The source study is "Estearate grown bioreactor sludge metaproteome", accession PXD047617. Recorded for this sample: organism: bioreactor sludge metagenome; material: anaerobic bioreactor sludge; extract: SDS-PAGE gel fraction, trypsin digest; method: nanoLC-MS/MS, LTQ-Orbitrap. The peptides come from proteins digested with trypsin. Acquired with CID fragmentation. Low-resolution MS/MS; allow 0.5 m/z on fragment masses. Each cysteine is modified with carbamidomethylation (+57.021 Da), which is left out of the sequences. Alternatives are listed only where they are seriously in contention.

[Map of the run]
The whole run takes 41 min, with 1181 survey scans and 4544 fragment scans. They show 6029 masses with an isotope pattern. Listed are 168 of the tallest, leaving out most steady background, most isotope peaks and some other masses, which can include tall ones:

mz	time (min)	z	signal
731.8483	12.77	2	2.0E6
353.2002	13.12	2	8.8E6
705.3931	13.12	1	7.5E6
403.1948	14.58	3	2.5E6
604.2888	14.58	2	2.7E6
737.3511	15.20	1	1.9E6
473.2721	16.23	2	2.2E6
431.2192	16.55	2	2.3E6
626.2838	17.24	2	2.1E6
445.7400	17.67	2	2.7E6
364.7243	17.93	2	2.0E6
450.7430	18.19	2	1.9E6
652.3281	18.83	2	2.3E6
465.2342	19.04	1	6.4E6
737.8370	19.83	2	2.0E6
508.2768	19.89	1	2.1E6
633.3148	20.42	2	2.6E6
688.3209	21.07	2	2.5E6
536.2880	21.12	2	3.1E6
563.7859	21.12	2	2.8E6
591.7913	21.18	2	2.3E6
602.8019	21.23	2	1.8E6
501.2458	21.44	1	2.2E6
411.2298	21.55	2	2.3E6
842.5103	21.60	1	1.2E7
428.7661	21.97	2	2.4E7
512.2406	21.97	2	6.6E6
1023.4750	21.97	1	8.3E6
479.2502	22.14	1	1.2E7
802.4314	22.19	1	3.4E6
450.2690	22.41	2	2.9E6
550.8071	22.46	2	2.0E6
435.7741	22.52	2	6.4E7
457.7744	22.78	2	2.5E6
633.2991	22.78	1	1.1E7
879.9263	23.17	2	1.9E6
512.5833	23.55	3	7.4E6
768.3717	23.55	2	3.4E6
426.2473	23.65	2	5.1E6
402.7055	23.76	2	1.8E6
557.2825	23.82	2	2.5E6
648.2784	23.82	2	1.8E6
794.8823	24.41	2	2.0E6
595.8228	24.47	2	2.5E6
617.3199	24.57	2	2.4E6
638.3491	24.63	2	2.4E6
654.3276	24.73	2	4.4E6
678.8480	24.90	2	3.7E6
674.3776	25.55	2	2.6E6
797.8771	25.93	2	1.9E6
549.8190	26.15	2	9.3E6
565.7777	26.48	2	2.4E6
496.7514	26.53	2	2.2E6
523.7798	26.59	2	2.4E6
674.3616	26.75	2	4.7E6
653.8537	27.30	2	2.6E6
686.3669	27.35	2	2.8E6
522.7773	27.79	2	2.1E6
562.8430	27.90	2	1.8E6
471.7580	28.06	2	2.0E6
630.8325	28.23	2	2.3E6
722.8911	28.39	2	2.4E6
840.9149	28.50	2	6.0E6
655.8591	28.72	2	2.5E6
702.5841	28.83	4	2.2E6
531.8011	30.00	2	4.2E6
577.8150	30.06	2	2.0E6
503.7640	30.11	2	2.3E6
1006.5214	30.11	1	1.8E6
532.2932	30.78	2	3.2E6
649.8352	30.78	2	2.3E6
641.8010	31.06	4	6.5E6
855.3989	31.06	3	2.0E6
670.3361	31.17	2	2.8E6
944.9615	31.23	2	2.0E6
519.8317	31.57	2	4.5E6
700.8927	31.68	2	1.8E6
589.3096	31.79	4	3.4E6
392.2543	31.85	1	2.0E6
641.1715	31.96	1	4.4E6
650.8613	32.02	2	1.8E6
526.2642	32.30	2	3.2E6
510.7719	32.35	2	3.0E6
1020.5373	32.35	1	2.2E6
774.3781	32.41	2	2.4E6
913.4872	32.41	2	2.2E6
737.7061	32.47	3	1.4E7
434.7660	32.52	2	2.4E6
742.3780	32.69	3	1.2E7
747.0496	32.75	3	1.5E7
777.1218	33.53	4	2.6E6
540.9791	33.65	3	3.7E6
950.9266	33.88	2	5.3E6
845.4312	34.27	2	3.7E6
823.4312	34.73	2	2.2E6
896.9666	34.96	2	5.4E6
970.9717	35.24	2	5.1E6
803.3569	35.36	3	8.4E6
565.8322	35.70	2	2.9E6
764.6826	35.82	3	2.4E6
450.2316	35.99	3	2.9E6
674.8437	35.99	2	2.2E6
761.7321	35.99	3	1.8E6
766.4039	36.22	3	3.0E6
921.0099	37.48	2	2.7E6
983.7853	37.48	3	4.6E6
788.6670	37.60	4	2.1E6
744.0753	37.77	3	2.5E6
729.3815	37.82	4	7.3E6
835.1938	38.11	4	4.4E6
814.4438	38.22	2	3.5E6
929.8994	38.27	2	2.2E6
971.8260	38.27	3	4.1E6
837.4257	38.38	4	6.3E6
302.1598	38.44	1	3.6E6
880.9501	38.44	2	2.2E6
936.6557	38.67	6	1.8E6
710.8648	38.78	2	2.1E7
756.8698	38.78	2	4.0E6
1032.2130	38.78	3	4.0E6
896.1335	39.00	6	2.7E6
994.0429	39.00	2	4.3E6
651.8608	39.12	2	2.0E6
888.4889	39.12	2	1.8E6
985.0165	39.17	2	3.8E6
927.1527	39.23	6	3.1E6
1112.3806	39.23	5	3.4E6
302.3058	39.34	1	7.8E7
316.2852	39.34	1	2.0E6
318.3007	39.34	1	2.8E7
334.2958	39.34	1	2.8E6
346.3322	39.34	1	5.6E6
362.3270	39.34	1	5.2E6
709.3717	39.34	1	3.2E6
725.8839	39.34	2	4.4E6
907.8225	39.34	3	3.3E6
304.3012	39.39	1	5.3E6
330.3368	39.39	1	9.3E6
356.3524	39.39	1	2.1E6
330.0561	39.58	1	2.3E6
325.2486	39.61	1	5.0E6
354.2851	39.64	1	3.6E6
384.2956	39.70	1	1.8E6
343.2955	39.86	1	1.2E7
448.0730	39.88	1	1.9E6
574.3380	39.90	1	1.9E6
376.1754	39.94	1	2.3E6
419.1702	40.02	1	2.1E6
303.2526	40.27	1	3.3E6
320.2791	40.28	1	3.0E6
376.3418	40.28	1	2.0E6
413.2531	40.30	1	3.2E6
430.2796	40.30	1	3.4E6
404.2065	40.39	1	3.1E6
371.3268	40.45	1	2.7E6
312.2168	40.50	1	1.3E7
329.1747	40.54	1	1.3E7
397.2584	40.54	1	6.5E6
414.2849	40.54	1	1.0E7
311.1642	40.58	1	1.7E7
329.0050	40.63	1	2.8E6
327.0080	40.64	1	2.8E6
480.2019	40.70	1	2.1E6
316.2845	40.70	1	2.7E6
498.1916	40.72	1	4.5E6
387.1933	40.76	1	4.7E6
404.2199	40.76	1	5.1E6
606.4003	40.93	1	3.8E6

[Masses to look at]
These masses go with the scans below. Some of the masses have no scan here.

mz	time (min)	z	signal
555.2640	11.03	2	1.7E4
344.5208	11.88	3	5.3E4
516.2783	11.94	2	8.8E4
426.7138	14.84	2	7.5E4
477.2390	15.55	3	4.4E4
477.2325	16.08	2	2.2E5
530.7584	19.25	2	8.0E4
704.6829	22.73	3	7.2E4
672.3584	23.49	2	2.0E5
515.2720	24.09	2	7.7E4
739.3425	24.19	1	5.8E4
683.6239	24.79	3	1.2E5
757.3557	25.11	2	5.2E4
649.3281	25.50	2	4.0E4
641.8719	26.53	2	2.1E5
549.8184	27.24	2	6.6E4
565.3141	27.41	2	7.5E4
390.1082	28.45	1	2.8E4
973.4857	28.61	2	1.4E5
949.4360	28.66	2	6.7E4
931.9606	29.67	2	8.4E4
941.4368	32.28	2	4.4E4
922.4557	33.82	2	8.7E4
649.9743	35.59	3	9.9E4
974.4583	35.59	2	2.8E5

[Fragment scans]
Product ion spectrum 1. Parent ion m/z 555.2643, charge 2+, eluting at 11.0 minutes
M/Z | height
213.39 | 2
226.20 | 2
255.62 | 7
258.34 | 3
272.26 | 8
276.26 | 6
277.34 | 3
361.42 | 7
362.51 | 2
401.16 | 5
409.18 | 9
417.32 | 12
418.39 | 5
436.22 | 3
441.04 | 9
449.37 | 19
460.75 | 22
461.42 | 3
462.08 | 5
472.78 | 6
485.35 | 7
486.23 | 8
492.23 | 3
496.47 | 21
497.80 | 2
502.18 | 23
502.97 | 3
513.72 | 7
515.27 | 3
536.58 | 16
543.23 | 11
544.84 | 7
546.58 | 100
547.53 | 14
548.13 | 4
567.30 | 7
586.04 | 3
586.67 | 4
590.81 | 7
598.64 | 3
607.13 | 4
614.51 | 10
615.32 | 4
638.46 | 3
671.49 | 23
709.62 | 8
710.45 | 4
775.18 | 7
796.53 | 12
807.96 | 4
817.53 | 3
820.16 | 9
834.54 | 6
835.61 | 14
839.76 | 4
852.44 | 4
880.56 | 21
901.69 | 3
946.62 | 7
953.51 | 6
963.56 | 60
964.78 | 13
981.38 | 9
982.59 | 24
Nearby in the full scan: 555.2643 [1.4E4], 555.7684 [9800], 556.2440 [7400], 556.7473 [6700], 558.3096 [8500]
Labelled peaks:
276.26	y2
496.47	y4
567.30	y5
638.46	y6
709.62	y7
953.51	y9
272.26	b2
543.23	b5
614.51	b6
671.49	b7
834.54	b8
963.56	b9
258.34	y2-H2O
817.53	b8-NH3
946.62	b9-NH3
546.58	precursor-H2O++
615.32	b6 isotope
710.45	y7 isotope
Ranking:
* RDEAAAGYEK (confidence 0.99)

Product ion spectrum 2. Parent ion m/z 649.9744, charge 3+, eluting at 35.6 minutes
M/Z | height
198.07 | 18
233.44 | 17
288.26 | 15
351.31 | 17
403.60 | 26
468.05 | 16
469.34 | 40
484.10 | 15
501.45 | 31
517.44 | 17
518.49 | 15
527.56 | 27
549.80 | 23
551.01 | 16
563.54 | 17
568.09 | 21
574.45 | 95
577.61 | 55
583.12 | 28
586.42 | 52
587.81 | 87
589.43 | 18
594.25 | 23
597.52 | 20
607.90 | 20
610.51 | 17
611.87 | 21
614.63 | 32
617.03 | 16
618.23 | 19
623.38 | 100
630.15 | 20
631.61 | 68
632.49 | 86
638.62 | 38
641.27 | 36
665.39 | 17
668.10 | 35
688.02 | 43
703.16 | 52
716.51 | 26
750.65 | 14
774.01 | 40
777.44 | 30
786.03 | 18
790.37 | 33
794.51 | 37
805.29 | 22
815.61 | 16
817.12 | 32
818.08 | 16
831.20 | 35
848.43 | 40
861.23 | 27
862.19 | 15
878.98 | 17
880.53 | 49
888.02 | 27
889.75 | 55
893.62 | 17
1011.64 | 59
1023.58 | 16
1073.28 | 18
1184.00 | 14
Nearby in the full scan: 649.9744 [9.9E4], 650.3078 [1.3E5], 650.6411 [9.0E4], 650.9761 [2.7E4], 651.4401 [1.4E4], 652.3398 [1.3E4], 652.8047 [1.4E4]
Labelled peaks:
288.26	y2
517.44	y4
574.45	y5
703.16	y6
469.34	y8++
586.42	y10++
668.10	y11++
889.75	y15++
501.45	b5
777.44	b7
848.43	b8
1011.64	b9
587.81	b10++
623.38	b11++
688.02	b12++
716.51	b13++
831.20	b15++
614.63	b11-H2O++ or b6
Ranking:
* AVSDQLYAYYAEGNDLR (confidence 0.99)

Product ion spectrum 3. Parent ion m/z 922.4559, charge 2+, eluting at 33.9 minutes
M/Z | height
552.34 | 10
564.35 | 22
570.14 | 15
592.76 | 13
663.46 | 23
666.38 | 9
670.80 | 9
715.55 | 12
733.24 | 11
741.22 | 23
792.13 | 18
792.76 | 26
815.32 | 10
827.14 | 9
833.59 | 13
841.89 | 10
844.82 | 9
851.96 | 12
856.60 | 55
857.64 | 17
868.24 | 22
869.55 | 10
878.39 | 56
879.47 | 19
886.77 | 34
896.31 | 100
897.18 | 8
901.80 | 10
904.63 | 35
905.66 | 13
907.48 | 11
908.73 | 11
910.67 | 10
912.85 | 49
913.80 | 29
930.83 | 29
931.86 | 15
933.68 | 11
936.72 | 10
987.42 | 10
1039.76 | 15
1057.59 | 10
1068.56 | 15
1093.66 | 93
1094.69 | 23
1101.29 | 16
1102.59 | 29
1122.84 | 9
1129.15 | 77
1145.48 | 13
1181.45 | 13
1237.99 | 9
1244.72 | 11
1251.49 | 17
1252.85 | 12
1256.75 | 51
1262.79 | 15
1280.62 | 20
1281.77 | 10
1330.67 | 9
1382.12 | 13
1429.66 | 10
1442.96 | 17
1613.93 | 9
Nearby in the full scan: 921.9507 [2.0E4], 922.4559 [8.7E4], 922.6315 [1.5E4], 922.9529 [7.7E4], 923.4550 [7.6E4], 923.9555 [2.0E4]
Labelled peaks:
564.35	y5
663.46	y6
833.59	y8
1093.66	y10
1256.75	y11
1442.96	y12
1068.56	b10
1280.62	b12
1262.79	b12-H2O
1094.69	y10 isotope
1281.77	b12 isotope
Ranking:
* VGSTGWYYPGLVTSSNR (confidence 0.99)

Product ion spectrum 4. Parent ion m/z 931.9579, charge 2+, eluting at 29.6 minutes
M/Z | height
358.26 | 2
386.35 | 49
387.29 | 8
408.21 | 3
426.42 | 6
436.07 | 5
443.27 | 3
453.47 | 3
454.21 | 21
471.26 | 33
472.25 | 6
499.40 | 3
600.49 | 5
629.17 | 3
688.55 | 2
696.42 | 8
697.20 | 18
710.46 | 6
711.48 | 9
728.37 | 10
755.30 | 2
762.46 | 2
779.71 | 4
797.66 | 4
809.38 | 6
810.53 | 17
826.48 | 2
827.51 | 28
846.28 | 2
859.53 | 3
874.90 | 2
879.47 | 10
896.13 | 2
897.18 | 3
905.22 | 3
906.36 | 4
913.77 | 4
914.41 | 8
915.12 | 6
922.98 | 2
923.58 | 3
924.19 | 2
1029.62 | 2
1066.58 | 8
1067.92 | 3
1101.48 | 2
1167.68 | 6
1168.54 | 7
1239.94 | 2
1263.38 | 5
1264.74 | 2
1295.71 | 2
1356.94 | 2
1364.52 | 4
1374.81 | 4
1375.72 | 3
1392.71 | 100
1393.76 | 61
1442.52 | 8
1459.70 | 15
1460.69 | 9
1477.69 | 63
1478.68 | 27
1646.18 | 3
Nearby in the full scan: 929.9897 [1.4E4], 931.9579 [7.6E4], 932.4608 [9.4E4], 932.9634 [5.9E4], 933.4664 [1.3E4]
Labelled peaks:
386.35	y4
499.40	y5
600.49	y6
1066.58	y10
1167.68	y11
1295.71	y13
1392.71	y14
697.20	y14++
810.53	y16++
358.26	b4
471.26	b5
696.42	b8
1364.52	b14
1477.69	b15
1374.81	y14-H2O
454.21	b5-NH3
1459.70	b15-H2O
443.27	a5
922.98	precursor-H2O++
387.29	y4 isotope
472.25	b5 isotope
1393.76	y14 isotope
1478.68	b15 isotope
Ranking:
* DGANIPGATSDTYTIPAAK (confidence 0.99)

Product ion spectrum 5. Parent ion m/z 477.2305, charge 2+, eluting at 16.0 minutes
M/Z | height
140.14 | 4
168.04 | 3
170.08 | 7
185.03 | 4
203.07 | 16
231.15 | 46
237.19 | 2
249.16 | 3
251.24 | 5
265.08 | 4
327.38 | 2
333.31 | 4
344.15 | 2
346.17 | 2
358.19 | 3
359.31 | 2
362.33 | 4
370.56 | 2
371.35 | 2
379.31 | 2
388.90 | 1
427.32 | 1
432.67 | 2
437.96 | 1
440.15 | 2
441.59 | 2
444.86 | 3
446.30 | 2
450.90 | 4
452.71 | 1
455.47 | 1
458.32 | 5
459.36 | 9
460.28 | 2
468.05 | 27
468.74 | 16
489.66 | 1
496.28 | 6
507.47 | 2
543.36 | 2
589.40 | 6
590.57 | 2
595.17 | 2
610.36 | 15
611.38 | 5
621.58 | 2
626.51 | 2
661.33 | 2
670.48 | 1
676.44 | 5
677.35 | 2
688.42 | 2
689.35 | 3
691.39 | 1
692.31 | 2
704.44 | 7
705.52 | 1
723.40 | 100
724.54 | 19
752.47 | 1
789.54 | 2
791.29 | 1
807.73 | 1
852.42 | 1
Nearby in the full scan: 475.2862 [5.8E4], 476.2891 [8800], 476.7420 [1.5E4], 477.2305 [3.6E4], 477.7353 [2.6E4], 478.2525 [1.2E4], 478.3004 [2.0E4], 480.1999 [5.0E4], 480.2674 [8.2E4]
Labelled peaks:
333.31	y3
496.28	y4
610.36	y5
723.40	y6
362.33	y6++
231.15	b2
344.15	b3
458.32	b4
203.07	a2
468.05	precursor-H2O++
611.38	y5 isotope
724.54	y6 isotope
Ranking:
* TELNYGEK (confidence 0.98)

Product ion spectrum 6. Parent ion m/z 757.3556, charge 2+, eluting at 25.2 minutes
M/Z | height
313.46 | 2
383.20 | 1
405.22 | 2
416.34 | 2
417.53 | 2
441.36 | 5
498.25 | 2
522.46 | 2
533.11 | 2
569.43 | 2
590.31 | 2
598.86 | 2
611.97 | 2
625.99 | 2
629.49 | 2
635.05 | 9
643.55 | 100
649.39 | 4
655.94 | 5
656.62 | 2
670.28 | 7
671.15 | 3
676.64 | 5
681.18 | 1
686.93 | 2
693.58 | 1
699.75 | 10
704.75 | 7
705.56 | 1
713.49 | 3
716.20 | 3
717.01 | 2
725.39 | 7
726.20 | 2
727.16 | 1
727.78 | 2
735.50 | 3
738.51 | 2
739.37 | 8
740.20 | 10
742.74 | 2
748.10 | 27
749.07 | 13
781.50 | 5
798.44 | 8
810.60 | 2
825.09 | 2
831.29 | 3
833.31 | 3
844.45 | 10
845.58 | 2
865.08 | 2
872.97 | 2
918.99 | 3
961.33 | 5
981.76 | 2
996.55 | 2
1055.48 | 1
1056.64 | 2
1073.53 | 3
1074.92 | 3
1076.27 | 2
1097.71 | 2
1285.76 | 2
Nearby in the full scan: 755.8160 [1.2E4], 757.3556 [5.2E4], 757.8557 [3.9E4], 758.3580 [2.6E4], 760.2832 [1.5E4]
Labelled peaks:
441.36	y3
670.28	y5
798.44	y6
961.33	y7
1285.76	y10
643.55	y10++
699.75	y11++
716.20	b6
844.45	b7
1073.53	b9
748.10	precursor-H2O++
671.15	y5 isotope
845.58	b7 isotope
Ranking:
* DLPLNYQTQM(+15.99)M(+15.99)K (confidence 0.99)

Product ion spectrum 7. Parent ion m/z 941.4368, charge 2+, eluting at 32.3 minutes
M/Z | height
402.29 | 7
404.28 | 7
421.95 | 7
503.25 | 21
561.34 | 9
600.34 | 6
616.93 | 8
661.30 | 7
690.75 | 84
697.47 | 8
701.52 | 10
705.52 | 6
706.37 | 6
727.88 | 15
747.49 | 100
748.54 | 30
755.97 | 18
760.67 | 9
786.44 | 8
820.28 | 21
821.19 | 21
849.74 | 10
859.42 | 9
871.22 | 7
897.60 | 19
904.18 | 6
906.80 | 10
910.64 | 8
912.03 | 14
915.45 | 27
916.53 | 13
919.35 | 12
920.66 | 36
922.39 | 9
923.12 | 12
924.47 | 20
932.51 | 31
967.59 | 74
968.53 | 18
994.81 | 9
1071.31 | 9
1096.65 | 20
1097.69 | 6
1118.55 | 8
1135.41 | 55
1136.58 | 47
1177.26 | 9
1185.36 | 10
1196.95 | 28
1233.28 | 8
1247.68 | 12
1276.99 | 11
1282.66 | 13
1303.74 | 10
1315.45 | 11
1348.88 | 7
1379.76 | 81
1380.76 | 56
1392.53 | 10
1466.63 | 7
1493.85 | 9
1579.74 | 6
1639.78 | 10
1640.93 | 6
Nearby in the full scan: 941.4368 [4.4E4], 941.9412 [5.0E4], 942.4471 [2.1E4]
Labelled peaks:
747.49	y7
910.64	y8
967.59	y9
1096.65	y10
1282.66	y12
1379.76	y13
690.75	y13++
755.97	y14++
1639.78	y15
503.25	b4
600.34	b5
786.44	b7
915.45	b8
1135.41	b10
1303.74	b12
1466.63	b13
1579.74	b14
561.34	y5-H2O
1118.55	b10-NH3
932.51	precursor-H2O++
748.54	y7 isotope
916.53	b8 isotope
968.53	y9 isotope
1097.69	y10 isotope
1136.58	b10 isotope
1380.76	y13 isotope
1640.93	y15 isotope
Ranking:
* LEEMPGEEGYPAYLGAR (confidence 0.99)

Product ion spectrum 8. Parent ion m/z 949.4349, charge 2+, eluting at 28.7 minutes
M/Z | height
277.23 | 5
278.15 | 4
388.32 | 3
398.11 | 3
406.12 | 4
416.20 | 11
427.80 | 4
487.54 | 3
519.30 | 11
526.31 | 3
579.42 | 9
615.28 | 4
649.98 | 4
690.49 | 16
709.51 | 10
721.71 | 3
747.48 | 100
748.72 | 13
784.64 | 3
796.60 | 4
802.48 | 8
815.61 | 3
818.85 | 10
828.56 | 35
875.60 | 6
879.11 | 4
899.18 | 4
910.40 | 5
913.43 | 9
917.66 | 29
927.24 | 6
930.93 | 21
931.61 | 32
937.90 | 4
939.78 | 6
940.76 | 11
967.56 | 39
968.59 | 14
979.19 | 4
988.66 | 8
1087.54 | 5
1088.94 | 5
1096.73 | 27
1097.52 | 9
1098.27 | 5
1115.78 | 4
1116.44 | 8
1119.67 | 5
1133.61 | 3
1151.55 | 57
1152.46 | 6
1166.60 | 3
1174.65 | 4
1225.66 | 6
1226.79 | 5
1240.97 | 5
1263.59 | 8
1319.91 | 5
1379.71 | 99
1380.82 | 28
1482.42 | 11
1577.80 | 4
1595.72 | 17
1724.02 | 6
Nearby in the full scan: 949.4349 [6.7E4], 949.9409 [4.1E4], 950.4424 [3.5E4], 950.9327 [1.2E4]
Against scan 7, this peptide measures about 16.00 Da heavier. Shared peaks include scan 7's y7, y8, y9, y10, y13 and y13++. Shifted by that mass: scan 7's b4 to 519.30, b7 to 802.48, b8 to 931.61, b10 to 1151.55, b14 to 1595.72.
Labelled peaks:
416.20	y4
579.42	y5
747.48	y7
910.40	y8
967.56	y9
1096.73	y10
1225.66	y11
1379.71	y13
690.49	y13++
828.56	y15++
519.30	b4
802.48	b7
931.61	b8
1151.55	b10
1595.72	b14
913.43	b8-H2O
1133.61	b10-H2O
1577.80	b14-H2O
940.76	precursor-H2O++
968.59	y9 isotope
1152.46	b10 isotope
1226.79	y11 isotope
1380.82	y13 isotope
Ranking:
* LEEM(+15.99)PGEEGYPAYLGAR (confidence 0.99)

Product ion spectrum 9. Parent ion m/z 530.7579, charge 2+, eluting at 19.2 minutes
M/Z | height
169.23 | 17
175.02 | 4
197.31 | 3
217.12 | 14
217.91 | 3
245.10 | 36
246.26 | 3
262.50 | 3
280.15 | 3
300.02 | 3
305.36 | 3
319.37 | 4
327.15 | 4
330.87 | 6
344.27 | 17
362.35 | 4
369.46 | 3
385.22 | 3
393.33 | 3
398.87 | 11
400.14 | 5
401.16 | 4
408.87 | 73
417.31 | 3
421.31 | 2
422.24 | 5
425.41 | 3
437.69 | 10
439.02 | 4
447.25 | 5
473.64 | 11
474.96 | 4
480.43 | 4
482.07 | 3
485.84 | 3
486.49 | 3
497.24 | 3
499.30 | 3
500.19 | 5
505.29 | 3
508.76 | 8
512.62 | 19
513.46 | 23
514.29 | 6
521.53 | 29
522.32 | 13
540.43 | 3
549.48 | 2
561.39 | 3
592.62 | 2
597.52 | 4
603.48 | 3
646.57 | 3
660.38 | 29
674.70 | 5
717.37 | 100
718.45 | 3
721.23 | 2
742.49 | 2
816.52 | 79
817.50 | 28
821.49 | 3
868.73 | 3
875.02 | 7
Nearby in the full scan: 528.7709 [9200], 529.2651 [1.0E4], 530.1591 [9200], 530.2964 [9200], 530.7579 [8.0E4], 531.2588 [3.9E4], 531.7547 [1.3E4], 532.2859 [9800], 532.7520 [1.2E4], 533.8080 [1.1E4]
Labelled peaks:
319.37	y3
660.38	y6
717.37	y7
816.52	y8
408.87	y8++
245.10	b2
344.27	b3
742.49	b7
417.31	y4-NH3
217.12	a2
718.45	y7 isotope
817.50	y8 isotope
Ranking:
* IMVGPEDSGR (confidence 0.95)

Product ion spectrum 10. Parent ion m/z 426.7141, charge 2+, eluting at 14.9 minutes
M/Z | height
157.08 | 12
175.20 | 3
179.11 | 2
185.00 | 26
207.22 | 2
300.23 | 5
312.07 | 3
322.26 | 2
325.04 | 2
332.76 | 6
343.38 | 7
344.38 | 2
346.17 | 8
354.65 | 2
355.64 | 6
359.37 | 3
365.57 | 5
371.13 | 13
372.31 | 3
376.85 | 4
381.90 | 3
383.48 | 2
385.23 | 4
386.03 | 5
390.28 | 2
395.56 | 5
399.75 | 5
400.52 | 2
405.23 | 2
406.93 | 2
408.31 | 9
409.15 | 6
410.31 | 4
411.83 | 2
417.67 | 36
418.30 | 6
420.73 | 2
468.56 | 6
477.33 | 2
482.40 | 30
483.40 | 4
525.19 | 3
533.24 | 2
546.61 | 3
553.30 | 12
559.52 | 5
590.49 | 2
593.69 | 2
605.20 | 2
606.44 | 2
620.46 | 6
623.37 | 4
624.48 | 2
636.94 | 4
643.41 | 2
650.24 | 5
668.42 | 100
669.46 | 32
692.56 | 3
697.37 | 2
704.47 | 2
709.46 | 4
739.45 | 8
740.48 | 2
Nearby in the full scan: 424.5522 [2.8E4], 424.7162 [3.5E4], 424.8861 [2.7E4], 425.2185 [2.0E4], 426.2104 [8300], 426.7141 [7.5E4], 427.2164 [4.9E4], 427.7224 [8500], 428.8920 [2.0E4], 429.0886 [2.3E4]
Labelled peaks:
175.20	y1
482.40	y4
553.30	y5
668.42	y6
739.45	y7
185.00	b2
300.23	b3
371.13	b4
408.31	y3-NH3
157.08	a2 or y1-H2O
417.67	precursor-H2O++
372.31	b4 isotope
483.40	y4 isotope
669.46	y6 isotope
740.48	y7 isotope
Ranking:
* LADAGSYR (confidence 0.95)

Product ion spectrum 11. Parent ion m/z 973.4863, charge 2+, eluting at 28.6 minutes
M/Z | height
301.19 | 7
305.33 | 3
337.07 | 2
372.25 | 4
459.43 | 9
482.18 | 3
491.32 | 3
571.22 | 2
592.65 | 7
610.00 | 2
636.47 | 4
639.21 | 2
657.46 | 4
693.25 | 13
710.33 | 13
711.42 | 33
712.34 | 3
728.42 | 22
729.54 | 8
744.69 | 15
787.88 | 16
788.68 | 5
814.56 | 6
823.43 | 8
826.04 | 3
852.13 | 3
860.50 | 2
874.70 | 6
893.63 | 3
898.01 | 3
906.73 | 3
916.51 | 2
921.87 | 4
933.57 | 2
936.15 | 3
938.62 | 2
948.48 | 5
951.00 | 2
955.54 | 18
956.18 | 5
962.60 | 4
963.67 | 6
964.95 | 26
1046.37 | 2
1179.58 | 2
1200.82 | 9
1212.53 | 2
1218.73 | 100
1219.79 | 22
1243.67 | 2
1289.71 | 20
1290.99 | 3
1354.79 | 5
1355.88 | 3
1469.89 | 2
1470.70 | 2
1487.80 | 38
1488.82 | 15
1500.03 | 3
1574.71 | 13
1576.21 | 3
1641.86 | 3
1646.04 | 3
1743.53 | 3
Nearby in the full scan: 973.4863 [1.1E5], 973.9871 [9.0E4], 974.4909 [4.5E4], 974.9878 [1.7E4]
Labelled peaks:
305.33	y3
491.32	y5
906.73	y9
963.67	y10
1218.73	y13
610.00	y13++
1289.71	y14
1487.80	y16
744.69	y16++
1574.71	y17
787.88	y17++
1646.04	y18
916.51	y19++
301.19	b2
372.25	b3
459.43	b4
657.46	b6
728.42	b7
1354.79	b14
1641.86	b17
1200.82	y13-H2O
1469.89	y16-H2O
710.33	b7-H2O
711.42	b7-NH3
955.54	a10
712.34	b7-NH3 isotope
729.54	b7 isotope
1219.79	y13 isotope
1355.88	b14 isotope
1488.82	y16 isotope
Ranking:
* NWASPTAPGTGNSITSVTGK (confidence 0.99)

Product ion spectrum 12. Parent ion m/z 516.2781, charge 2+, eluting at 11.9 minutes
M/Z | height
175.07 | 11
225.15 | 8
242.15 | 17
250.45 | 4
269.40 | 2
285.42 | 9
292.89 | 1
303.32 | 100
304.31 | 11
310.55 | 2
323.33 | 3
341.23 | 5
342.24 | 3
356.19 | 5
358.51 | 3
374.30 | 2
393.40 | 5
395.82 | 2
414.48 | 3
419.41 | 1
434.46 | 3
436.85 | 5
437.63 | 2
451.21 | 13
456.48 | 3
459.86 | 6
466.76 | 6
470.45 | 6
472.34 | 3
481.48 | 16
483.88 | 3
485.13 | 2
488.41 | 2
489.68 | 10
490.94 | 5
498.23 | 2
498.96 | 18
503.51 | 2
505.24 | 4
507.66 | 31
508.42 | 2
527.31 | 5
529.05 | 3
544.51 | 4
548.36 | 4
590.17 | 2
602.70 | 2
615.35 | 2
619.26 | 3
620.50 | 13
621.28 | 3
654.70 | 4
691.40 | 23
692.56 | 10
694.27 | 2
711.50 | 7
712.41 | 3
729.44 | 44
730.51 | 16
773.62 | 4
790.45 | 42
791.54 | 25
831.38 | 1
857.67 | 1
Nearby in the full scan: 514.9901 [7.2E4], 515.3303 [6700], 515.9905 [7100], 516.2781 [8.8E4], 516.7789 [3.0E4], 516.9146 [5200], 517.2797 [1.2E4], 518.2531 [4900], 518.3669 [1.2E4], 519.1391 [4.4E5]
Labelled peaks:
175.07	y1
303.32	y2
505.24	y4
620.50	y5
691.40	y6
790.45	y7
459.86	y8++
242.15	b2
341.23	b3
527.31	b5
729.44	b7
225.15	b2-NH3
323.33	b3-H2O
507.66	precursor-H2O++
692.56	y6 isotope
730.51	b7 isotope
791.54	y7 isotope
Ranking:
* IQVADSDKR (confidence 0.99)

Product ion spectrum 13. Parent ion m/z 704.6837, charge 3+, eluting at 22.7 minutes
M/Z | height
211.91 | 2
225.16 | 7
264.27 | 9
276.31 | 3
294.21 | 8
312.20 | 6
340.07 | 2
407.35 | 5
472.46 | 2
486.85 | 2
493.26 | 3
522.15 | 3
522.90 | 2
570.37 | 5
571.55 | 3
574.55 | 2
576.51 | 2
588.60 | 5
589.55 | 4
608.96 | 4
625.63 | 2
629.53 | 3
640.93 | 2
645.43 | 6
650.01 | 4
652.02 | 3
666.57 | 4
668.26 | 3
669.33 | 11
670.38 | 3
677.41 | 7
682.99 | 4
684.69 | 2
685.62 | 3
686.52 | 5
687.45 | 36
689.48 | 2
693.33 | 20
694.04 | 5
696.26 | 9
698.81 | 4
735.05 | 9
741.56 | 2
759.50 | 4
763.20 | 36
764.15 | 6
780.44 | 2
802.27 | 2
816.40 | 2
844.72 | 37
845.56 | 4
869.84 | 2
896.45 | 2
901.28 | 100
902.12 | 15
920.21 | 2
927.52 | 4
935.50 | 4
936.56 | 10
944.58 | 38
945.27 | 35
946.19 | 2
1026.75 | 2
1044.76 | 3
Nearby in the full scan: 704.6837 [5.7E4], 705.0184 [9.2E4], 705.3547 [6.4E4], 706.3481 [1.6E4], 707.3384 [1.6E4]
Labelled peaks:
276.31	y2
896.45	y8
677.41	y13++
763.20	y16++
844.72	y17++
901.28	y18++
944.58	y19++
225.16	b2
312.20	b3
645.43	b6
759.50	b8
816.40	b9
608.96	b13++
294.21	b3-H2O
407.35	b4-H2O
570.37	b5-H2O
Ranking:
* SHSIYGGGGPGVFNGNHVVTR (confidence 0.99)

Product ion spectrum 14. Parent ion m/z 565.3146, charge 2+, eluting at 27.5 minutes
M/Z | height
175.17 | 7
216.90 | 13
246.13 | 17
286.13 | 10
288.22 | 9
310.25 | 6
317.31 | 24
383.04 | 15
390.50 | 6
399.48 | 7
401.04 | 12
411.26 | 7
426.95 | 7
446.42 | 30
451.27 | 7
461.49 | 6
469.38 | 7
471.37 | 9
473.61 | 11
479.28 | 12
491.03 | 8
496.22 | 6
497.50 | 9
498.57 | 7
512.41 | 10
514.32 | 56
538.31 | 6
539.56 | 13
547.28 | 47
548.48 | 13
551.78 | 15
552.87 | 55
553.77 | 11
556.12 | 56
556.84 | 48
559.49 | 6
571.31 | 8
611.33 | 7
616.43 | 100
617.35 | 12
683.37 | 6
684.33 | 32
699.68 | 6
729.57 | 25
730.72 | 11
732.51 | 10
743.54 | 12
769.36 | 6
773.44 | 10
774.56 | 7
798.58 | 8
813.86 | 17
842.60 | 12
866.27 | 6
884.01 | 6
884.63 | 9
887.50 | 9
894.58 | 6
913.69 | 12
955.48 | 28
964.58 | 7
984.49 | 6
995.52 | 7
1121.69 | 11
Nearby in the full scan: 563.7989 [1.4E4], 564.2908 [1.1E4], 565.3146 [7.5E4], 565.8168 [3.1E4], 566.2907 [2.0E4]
Labelled peaks:
175.17	y1
246.13	y2
317.31	y3
446.42	y4
559.49	y5
616.43	y6
729.57	y7
842.60	y8
913.69	y9
288.22	b3
514.32	b5
571.31	b6
684.33	b7
884.63	b9
955.48	b10
496.22	b5-H2O
556.12	precursor-H2O++
617.35	y6 isotope
730.72	y7 isotope
Ranking:
* SEALIGLEAAR (confidence 0.99)

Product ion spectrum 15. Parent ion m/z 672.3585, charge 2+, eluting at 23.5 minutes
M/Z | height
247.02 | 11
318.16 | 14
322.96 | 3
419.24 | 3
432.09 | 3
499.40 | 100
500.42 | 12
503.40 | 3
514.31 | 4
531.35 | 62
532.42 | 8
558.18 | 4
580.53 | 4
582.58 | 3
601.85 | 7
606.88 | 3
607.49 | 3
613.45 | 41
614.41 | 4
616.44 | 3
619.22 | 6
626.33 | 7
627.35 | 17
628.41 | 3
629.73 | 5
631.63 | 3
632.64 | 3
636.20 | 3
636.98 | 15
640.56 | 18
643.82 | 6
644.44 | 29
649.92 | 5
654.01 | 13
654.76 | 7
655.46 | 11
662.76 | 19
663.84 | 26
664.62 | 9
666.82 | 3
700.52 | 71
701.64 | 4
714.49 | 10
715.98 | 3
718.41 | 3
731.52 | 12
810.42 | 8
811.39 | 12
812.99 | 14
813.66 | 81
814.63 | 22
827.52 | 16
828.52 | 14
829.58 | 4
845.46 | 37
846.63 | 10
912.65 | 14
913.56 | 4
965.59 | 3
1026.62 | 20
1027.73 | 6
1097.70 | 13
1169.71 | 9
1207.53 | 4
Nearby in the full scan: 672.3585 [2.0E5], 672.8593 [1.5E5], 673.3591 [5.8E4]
Labelled peaks:
499.40	y4
613.45	y5
700.52	y6
813.66	y7
912.65	y8
1026.62	y9
1097.70	y10
318.16	b3
531.35	b5
644.44	b6
731.52	b7
845.46	b8
1169.71	b11
514.31	b5-NH3
626.33	b6-H2O
627.35	b6-NH3
714.49	b7-NH3
827.52	b8-H2O
503.40	a5
616.44	a6
500.42	y4 isotope
532.42	b5 isotope
614.41	y5 isotope
628.41	b6-NH3 isotope
701.64	y6 isotope
814.63	y7 isotope
846.63	b8 isotope
913.56	y8 isotope
1027.73	y9 isotope
Ranking:
* M(+15.99)VANVISNPNIR (confidence 0.99)

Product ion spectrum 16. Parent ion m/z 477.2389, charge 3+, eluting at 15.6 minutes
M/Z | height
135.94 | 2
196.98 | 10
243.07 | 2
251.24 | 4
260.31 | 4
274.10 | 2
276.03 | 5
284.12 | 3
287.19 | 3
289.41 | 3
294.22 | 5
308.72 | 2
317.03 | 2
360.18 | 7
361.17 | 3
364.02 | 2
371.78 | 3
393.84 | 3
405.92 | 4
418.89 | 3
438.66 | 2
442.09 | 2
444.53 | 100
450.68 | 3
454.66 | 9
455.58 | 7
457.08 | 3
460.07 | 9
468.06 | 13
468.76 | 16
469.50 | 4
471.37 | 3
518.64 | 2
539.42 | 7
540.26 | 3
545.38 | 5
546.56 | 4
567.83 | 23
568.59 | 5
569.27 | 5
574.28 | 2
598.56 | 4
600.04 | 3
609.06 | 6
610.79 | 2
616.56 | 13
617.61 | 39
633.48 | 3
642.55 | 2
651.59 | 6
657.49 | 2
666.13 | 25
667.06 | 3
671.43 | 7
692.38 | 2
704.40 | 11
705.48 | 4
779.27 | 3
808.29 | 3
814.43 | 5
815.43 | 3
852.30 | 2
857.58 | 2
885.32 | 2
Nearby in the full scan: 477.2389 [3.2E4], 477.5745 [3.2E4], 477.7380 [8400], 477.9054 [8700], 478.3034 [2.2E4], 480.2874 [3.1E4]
Labelled peaks:
545.38	y5
616.56	y6
539.42	y10++
567.83	y11++
617.61	y12++
666.13	y13++
444.53	y13+++
196.98	b2
651.59	b7
814.43	b8
815.43	b8 isotope
Ranking:
* VPVGPSNYASHSSK (confidence 0.99)

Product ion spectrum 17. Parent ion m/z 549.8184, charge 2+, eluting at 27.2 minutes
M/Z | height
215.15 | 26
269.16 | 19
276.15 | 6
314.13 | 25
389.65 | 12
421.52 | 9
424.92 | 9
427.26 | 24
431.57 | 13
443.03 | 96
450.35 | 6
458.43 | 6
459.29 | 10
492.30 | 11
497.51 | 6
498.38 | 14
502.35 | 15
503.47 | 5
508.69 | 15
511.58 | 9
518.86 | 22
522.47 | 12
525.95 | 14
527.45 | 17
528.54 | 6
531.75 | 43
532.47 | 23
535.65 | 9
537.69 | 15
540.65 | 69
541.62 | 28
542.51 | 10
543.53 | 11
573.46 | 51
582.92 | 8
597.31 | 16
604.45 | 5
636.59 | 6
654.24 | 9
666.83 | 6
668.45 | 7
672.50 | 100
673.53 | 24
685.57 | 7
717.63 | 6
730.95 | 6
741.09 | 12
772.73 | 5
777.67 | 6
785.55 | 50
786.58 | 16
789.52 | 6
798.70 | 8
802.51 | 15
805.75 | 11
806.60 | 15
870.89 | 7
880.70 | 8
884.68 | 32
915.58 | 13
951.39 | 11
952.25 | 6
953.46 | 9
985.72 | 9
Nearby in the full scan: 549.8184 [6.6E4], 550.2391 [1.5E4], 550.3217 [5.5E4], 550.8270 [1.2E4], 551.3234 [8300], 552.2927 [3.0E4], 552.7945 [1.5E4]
Labelled peaks:
502.35	y4
573.46	y5
672.50	y6
785.55	y7
884.68	y8
443.03	y8++
215.15	b2
314.13	b3
427.26	b4
597.31	b6
668.45	b7
276.15	y2-H2O
540.65	precursor-H2O++
503.47	y4 isotope
673.53	y6 isotope
786.58	y7 isotope
Ranking:
* DVVIVAAHFK (confidence 0.99)

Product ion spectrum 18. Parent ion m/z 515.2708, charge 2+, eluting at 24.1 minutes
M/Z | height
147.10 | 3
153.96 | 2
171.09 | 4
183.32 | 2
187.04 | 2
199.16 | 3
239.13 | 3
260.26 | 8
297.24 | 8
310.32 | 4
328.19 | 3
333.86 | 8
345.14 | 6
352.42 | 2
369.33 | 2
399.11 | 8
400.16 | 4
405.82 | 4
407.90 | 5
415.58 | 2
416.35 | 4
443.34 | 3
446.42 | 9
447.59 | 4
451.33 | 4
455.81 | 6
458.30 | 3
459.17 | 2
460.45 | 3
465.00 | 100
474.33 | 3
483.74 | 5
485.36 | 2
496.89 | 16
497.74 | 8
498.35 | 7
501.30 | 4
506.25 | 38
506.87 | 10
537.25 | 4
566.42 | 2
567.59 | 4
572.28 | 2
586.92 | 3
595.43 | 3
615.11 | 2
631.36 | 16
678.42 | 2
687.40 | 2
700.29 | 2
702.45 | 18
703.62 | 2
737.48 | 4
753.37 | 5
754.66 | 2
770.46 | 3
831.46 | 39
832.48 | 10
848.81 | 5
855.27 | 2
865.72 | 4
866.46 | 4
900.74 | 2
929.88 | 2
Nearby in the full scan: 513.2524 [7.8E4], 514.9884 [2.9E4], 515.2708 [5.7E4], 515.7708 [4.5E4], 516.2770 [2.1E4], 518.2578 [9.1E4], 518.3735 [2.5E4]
Labelled peaks:
147.10	y1
260.26	y2
446.42	y3
631.36	y5
702.45	y6
831.46	y7
465.00	y8++
199.16	b2
328.19	b3
770.46	b7
753.37	b7-NH3
866.46	b8-NH3
171.09	a2
506.25	precursor-H2O++
447.59	y3 isotope
703.62	y6 isotope
832.48	y7 isotope
Ranking:
* TPEANAWLK (confidence 0.99)

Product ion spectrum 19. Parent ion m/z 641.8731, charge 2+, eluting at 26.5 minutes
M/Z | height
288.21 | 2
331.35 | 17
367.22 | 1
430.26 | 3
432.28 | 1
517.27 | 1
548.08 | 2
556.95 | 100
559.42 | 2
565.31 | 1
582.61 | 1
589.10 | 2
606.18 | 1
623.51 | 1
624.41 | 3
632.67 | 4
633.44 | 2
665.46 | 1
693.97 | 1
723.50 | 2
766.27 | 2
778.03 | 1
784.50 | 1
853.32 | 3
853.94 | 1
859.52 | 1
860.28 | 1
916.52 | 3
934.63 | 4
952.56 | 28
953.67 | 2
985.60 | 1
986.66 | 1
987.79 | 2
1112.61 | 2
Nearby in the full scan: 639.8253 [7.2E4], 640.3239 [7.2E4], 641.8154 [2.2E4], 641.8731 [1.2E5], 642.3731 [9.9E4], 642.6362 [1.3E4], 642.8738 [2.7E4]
Labelled peaks:
331.35	y3
430.26	y4
916.52	y9
1112.61	y11
556.95	y11++
853.32	b9
952.56	b10
934.63	b10-H2O
632.67	precursor-H2O++
953.67	b10 isotope
Ranking:
* GIPVGQITSVPSK (confidence 0.99)

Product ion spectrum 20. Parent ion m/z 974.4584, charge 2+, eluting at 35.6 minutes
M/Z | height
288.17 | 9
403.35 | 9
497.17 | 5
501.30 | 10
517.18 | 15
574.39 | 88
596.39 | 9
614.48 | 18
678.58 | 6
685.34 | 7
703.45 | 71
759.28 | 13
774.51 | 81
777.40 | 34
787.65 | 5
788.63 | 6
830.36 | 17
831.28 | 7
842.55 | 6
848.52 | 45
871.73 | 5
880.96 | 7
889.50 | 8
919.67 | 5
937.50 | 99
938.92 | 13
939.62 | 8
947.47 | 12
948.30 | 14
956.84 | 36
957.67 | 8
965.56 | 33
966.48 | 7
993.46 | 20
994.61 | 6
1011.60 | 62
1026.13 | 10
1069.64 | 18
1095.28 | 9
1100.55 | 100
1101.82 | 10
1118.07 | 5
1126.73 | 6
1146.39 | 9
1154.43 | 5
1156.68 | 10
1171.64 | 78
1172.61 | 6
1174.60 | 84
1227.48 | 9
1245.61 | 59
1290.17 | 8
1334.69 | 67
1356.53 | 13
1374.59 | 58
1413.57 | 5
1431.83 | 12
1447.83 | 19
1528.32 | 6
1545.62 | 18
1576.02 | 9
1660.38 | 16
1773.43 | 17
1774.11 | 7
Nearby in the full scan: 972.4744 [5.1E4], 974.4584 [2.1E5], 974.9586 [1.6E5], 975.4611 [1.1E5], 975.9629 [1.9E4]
The same neutral mass as scan 2, in a different charge state and at about the same time. Shared peaks include that scan's b7, b8, b9, y2, y4, y5, y6 and y15++.
Labelled peaks:
288.17	y2
403.35	y3
517.18	y4
574.39	y5
703.45	y6
774.51	y7
937.50	y8
1100.55	y9
1171.64	y10
1334.69	y11
1447.83	y12
1576.02	y13
788.63	y13++
889.50	y15++
938.92	y16++
501.30	b5
614.48	b6
777.40	b7
848.52	b8
1011.60	b9
1174.60	b10
1245.61	b11
1374.59	b12
1431.83	b13
1545.62	b14
685.34	y6-H2O
919.67	y8-H2O
1154.43	y10-NH3
596.39	b6-H2O
759.28	b7-H2O
830.36	b8-H2O
993.46	b9-H2O
1156.68	b10-H2O
1227.48	b11-H2O
1356.53	b12-H2O
1413.57	b13-H2O
965.56	precursor-H2O++
831.28	b8-H2O isotope
1172.61	y10 isotope
Ranking:
* AVSDQLYAYYAEGNDLR (confidence 0.99)

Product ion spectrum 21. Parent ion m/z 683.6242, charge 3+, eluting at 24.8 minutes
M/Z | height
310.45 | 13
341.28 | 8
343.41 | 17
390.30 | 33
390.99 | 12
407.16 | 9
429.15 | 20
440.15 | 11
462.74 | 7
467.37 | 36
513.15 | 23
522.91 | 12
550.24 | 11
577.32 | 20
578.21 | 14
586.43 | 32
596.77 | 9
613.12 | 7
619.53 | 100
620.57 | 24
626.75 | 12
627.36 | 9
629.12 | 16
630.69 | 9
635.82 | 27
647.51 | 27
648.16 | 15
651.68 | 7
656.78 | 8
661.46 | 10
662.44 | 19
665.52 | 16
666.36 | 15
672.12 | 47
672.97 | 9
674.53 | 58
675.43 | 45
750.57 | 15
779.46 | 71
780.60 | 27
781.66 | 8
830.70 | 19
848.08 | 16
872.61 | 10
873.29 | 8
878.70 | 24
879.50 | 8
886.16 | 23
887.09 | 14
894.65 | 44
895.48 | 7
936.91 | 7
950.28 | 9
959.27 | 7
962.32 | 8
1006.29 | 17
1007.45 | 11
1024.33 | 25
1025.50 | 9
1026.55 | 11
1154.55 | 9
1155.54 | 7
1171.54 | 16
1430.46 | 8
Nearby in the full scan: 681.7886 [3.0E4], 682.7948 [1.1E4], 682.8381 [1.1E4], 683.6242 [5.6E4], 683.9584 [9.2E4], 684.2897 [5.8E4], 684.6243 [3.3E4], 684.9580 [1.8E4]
Labelled peaks:
619.53	y5
310.45	y5++
779.46	y6
390.30	y6++
878.70	y7
440.15	y7++
629.12	y10++
894.65	y14++
596.77	y14+++
630.69	y15+++
665.52	b5
1024.33	b8
1171.54	b9
586.43	b9++
635.82	b10++
1430.46	b11
577.32	b9-H2O++
872.61	b14-H2O++
513.15	b8++ or y8++
620.57	y5 isotope
780.60	y6 isotope
1025.50	b8 isotope
Ranking:
* CTECNQCAFVCPPHIR (confidence 0.99)

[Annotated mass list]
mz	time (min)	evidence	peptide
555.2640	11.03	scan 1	RDEAAAGYEK
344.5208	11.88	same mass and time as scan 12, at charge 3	IQVADSDKR
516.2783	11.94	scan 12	IQVADSDKR
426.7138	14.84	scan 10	LADAGSYR
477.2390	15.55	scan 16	VPVGPSNYASHSSK
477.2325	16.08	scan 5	TELNYGEK
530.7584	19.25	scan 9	IMVGPEDSGR
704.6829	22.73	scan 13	SHSIYGGGGPGVFNGNHVVTR
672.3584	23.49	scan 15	M(+15.99)VANVISNPNIR
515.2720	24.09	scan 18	TPEANAWLK
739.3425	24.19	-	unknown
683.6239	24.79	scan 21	CTECNQCAFVCPPHIR
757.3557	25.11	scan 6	DLPLNYQTQM(+15.99)M(+15.99)K
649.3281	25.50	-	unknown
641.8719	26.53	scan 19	GIPVGQITSVPSK
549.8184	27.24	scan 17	DVVIVAAHFK
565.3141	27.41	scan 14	SEALIGLEAAR
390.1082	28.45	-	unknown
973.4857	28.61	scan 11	NWASPTAPGTGNSITSVTGK
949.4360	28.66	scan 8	LEEM(+15.99)PGEEGYPAYLGAR
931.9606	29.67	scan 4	DGANIPGATSDTYTIPAAK
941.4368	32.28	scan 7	LEEMPGEEGYPAYLGAR
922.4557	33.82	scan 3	VGSTGWYYPGLVTSSNR
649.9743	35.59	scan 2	AVSDQLYAYYAEGNDLR
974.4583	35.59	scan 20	AVSDQLYAYYAEGNDLR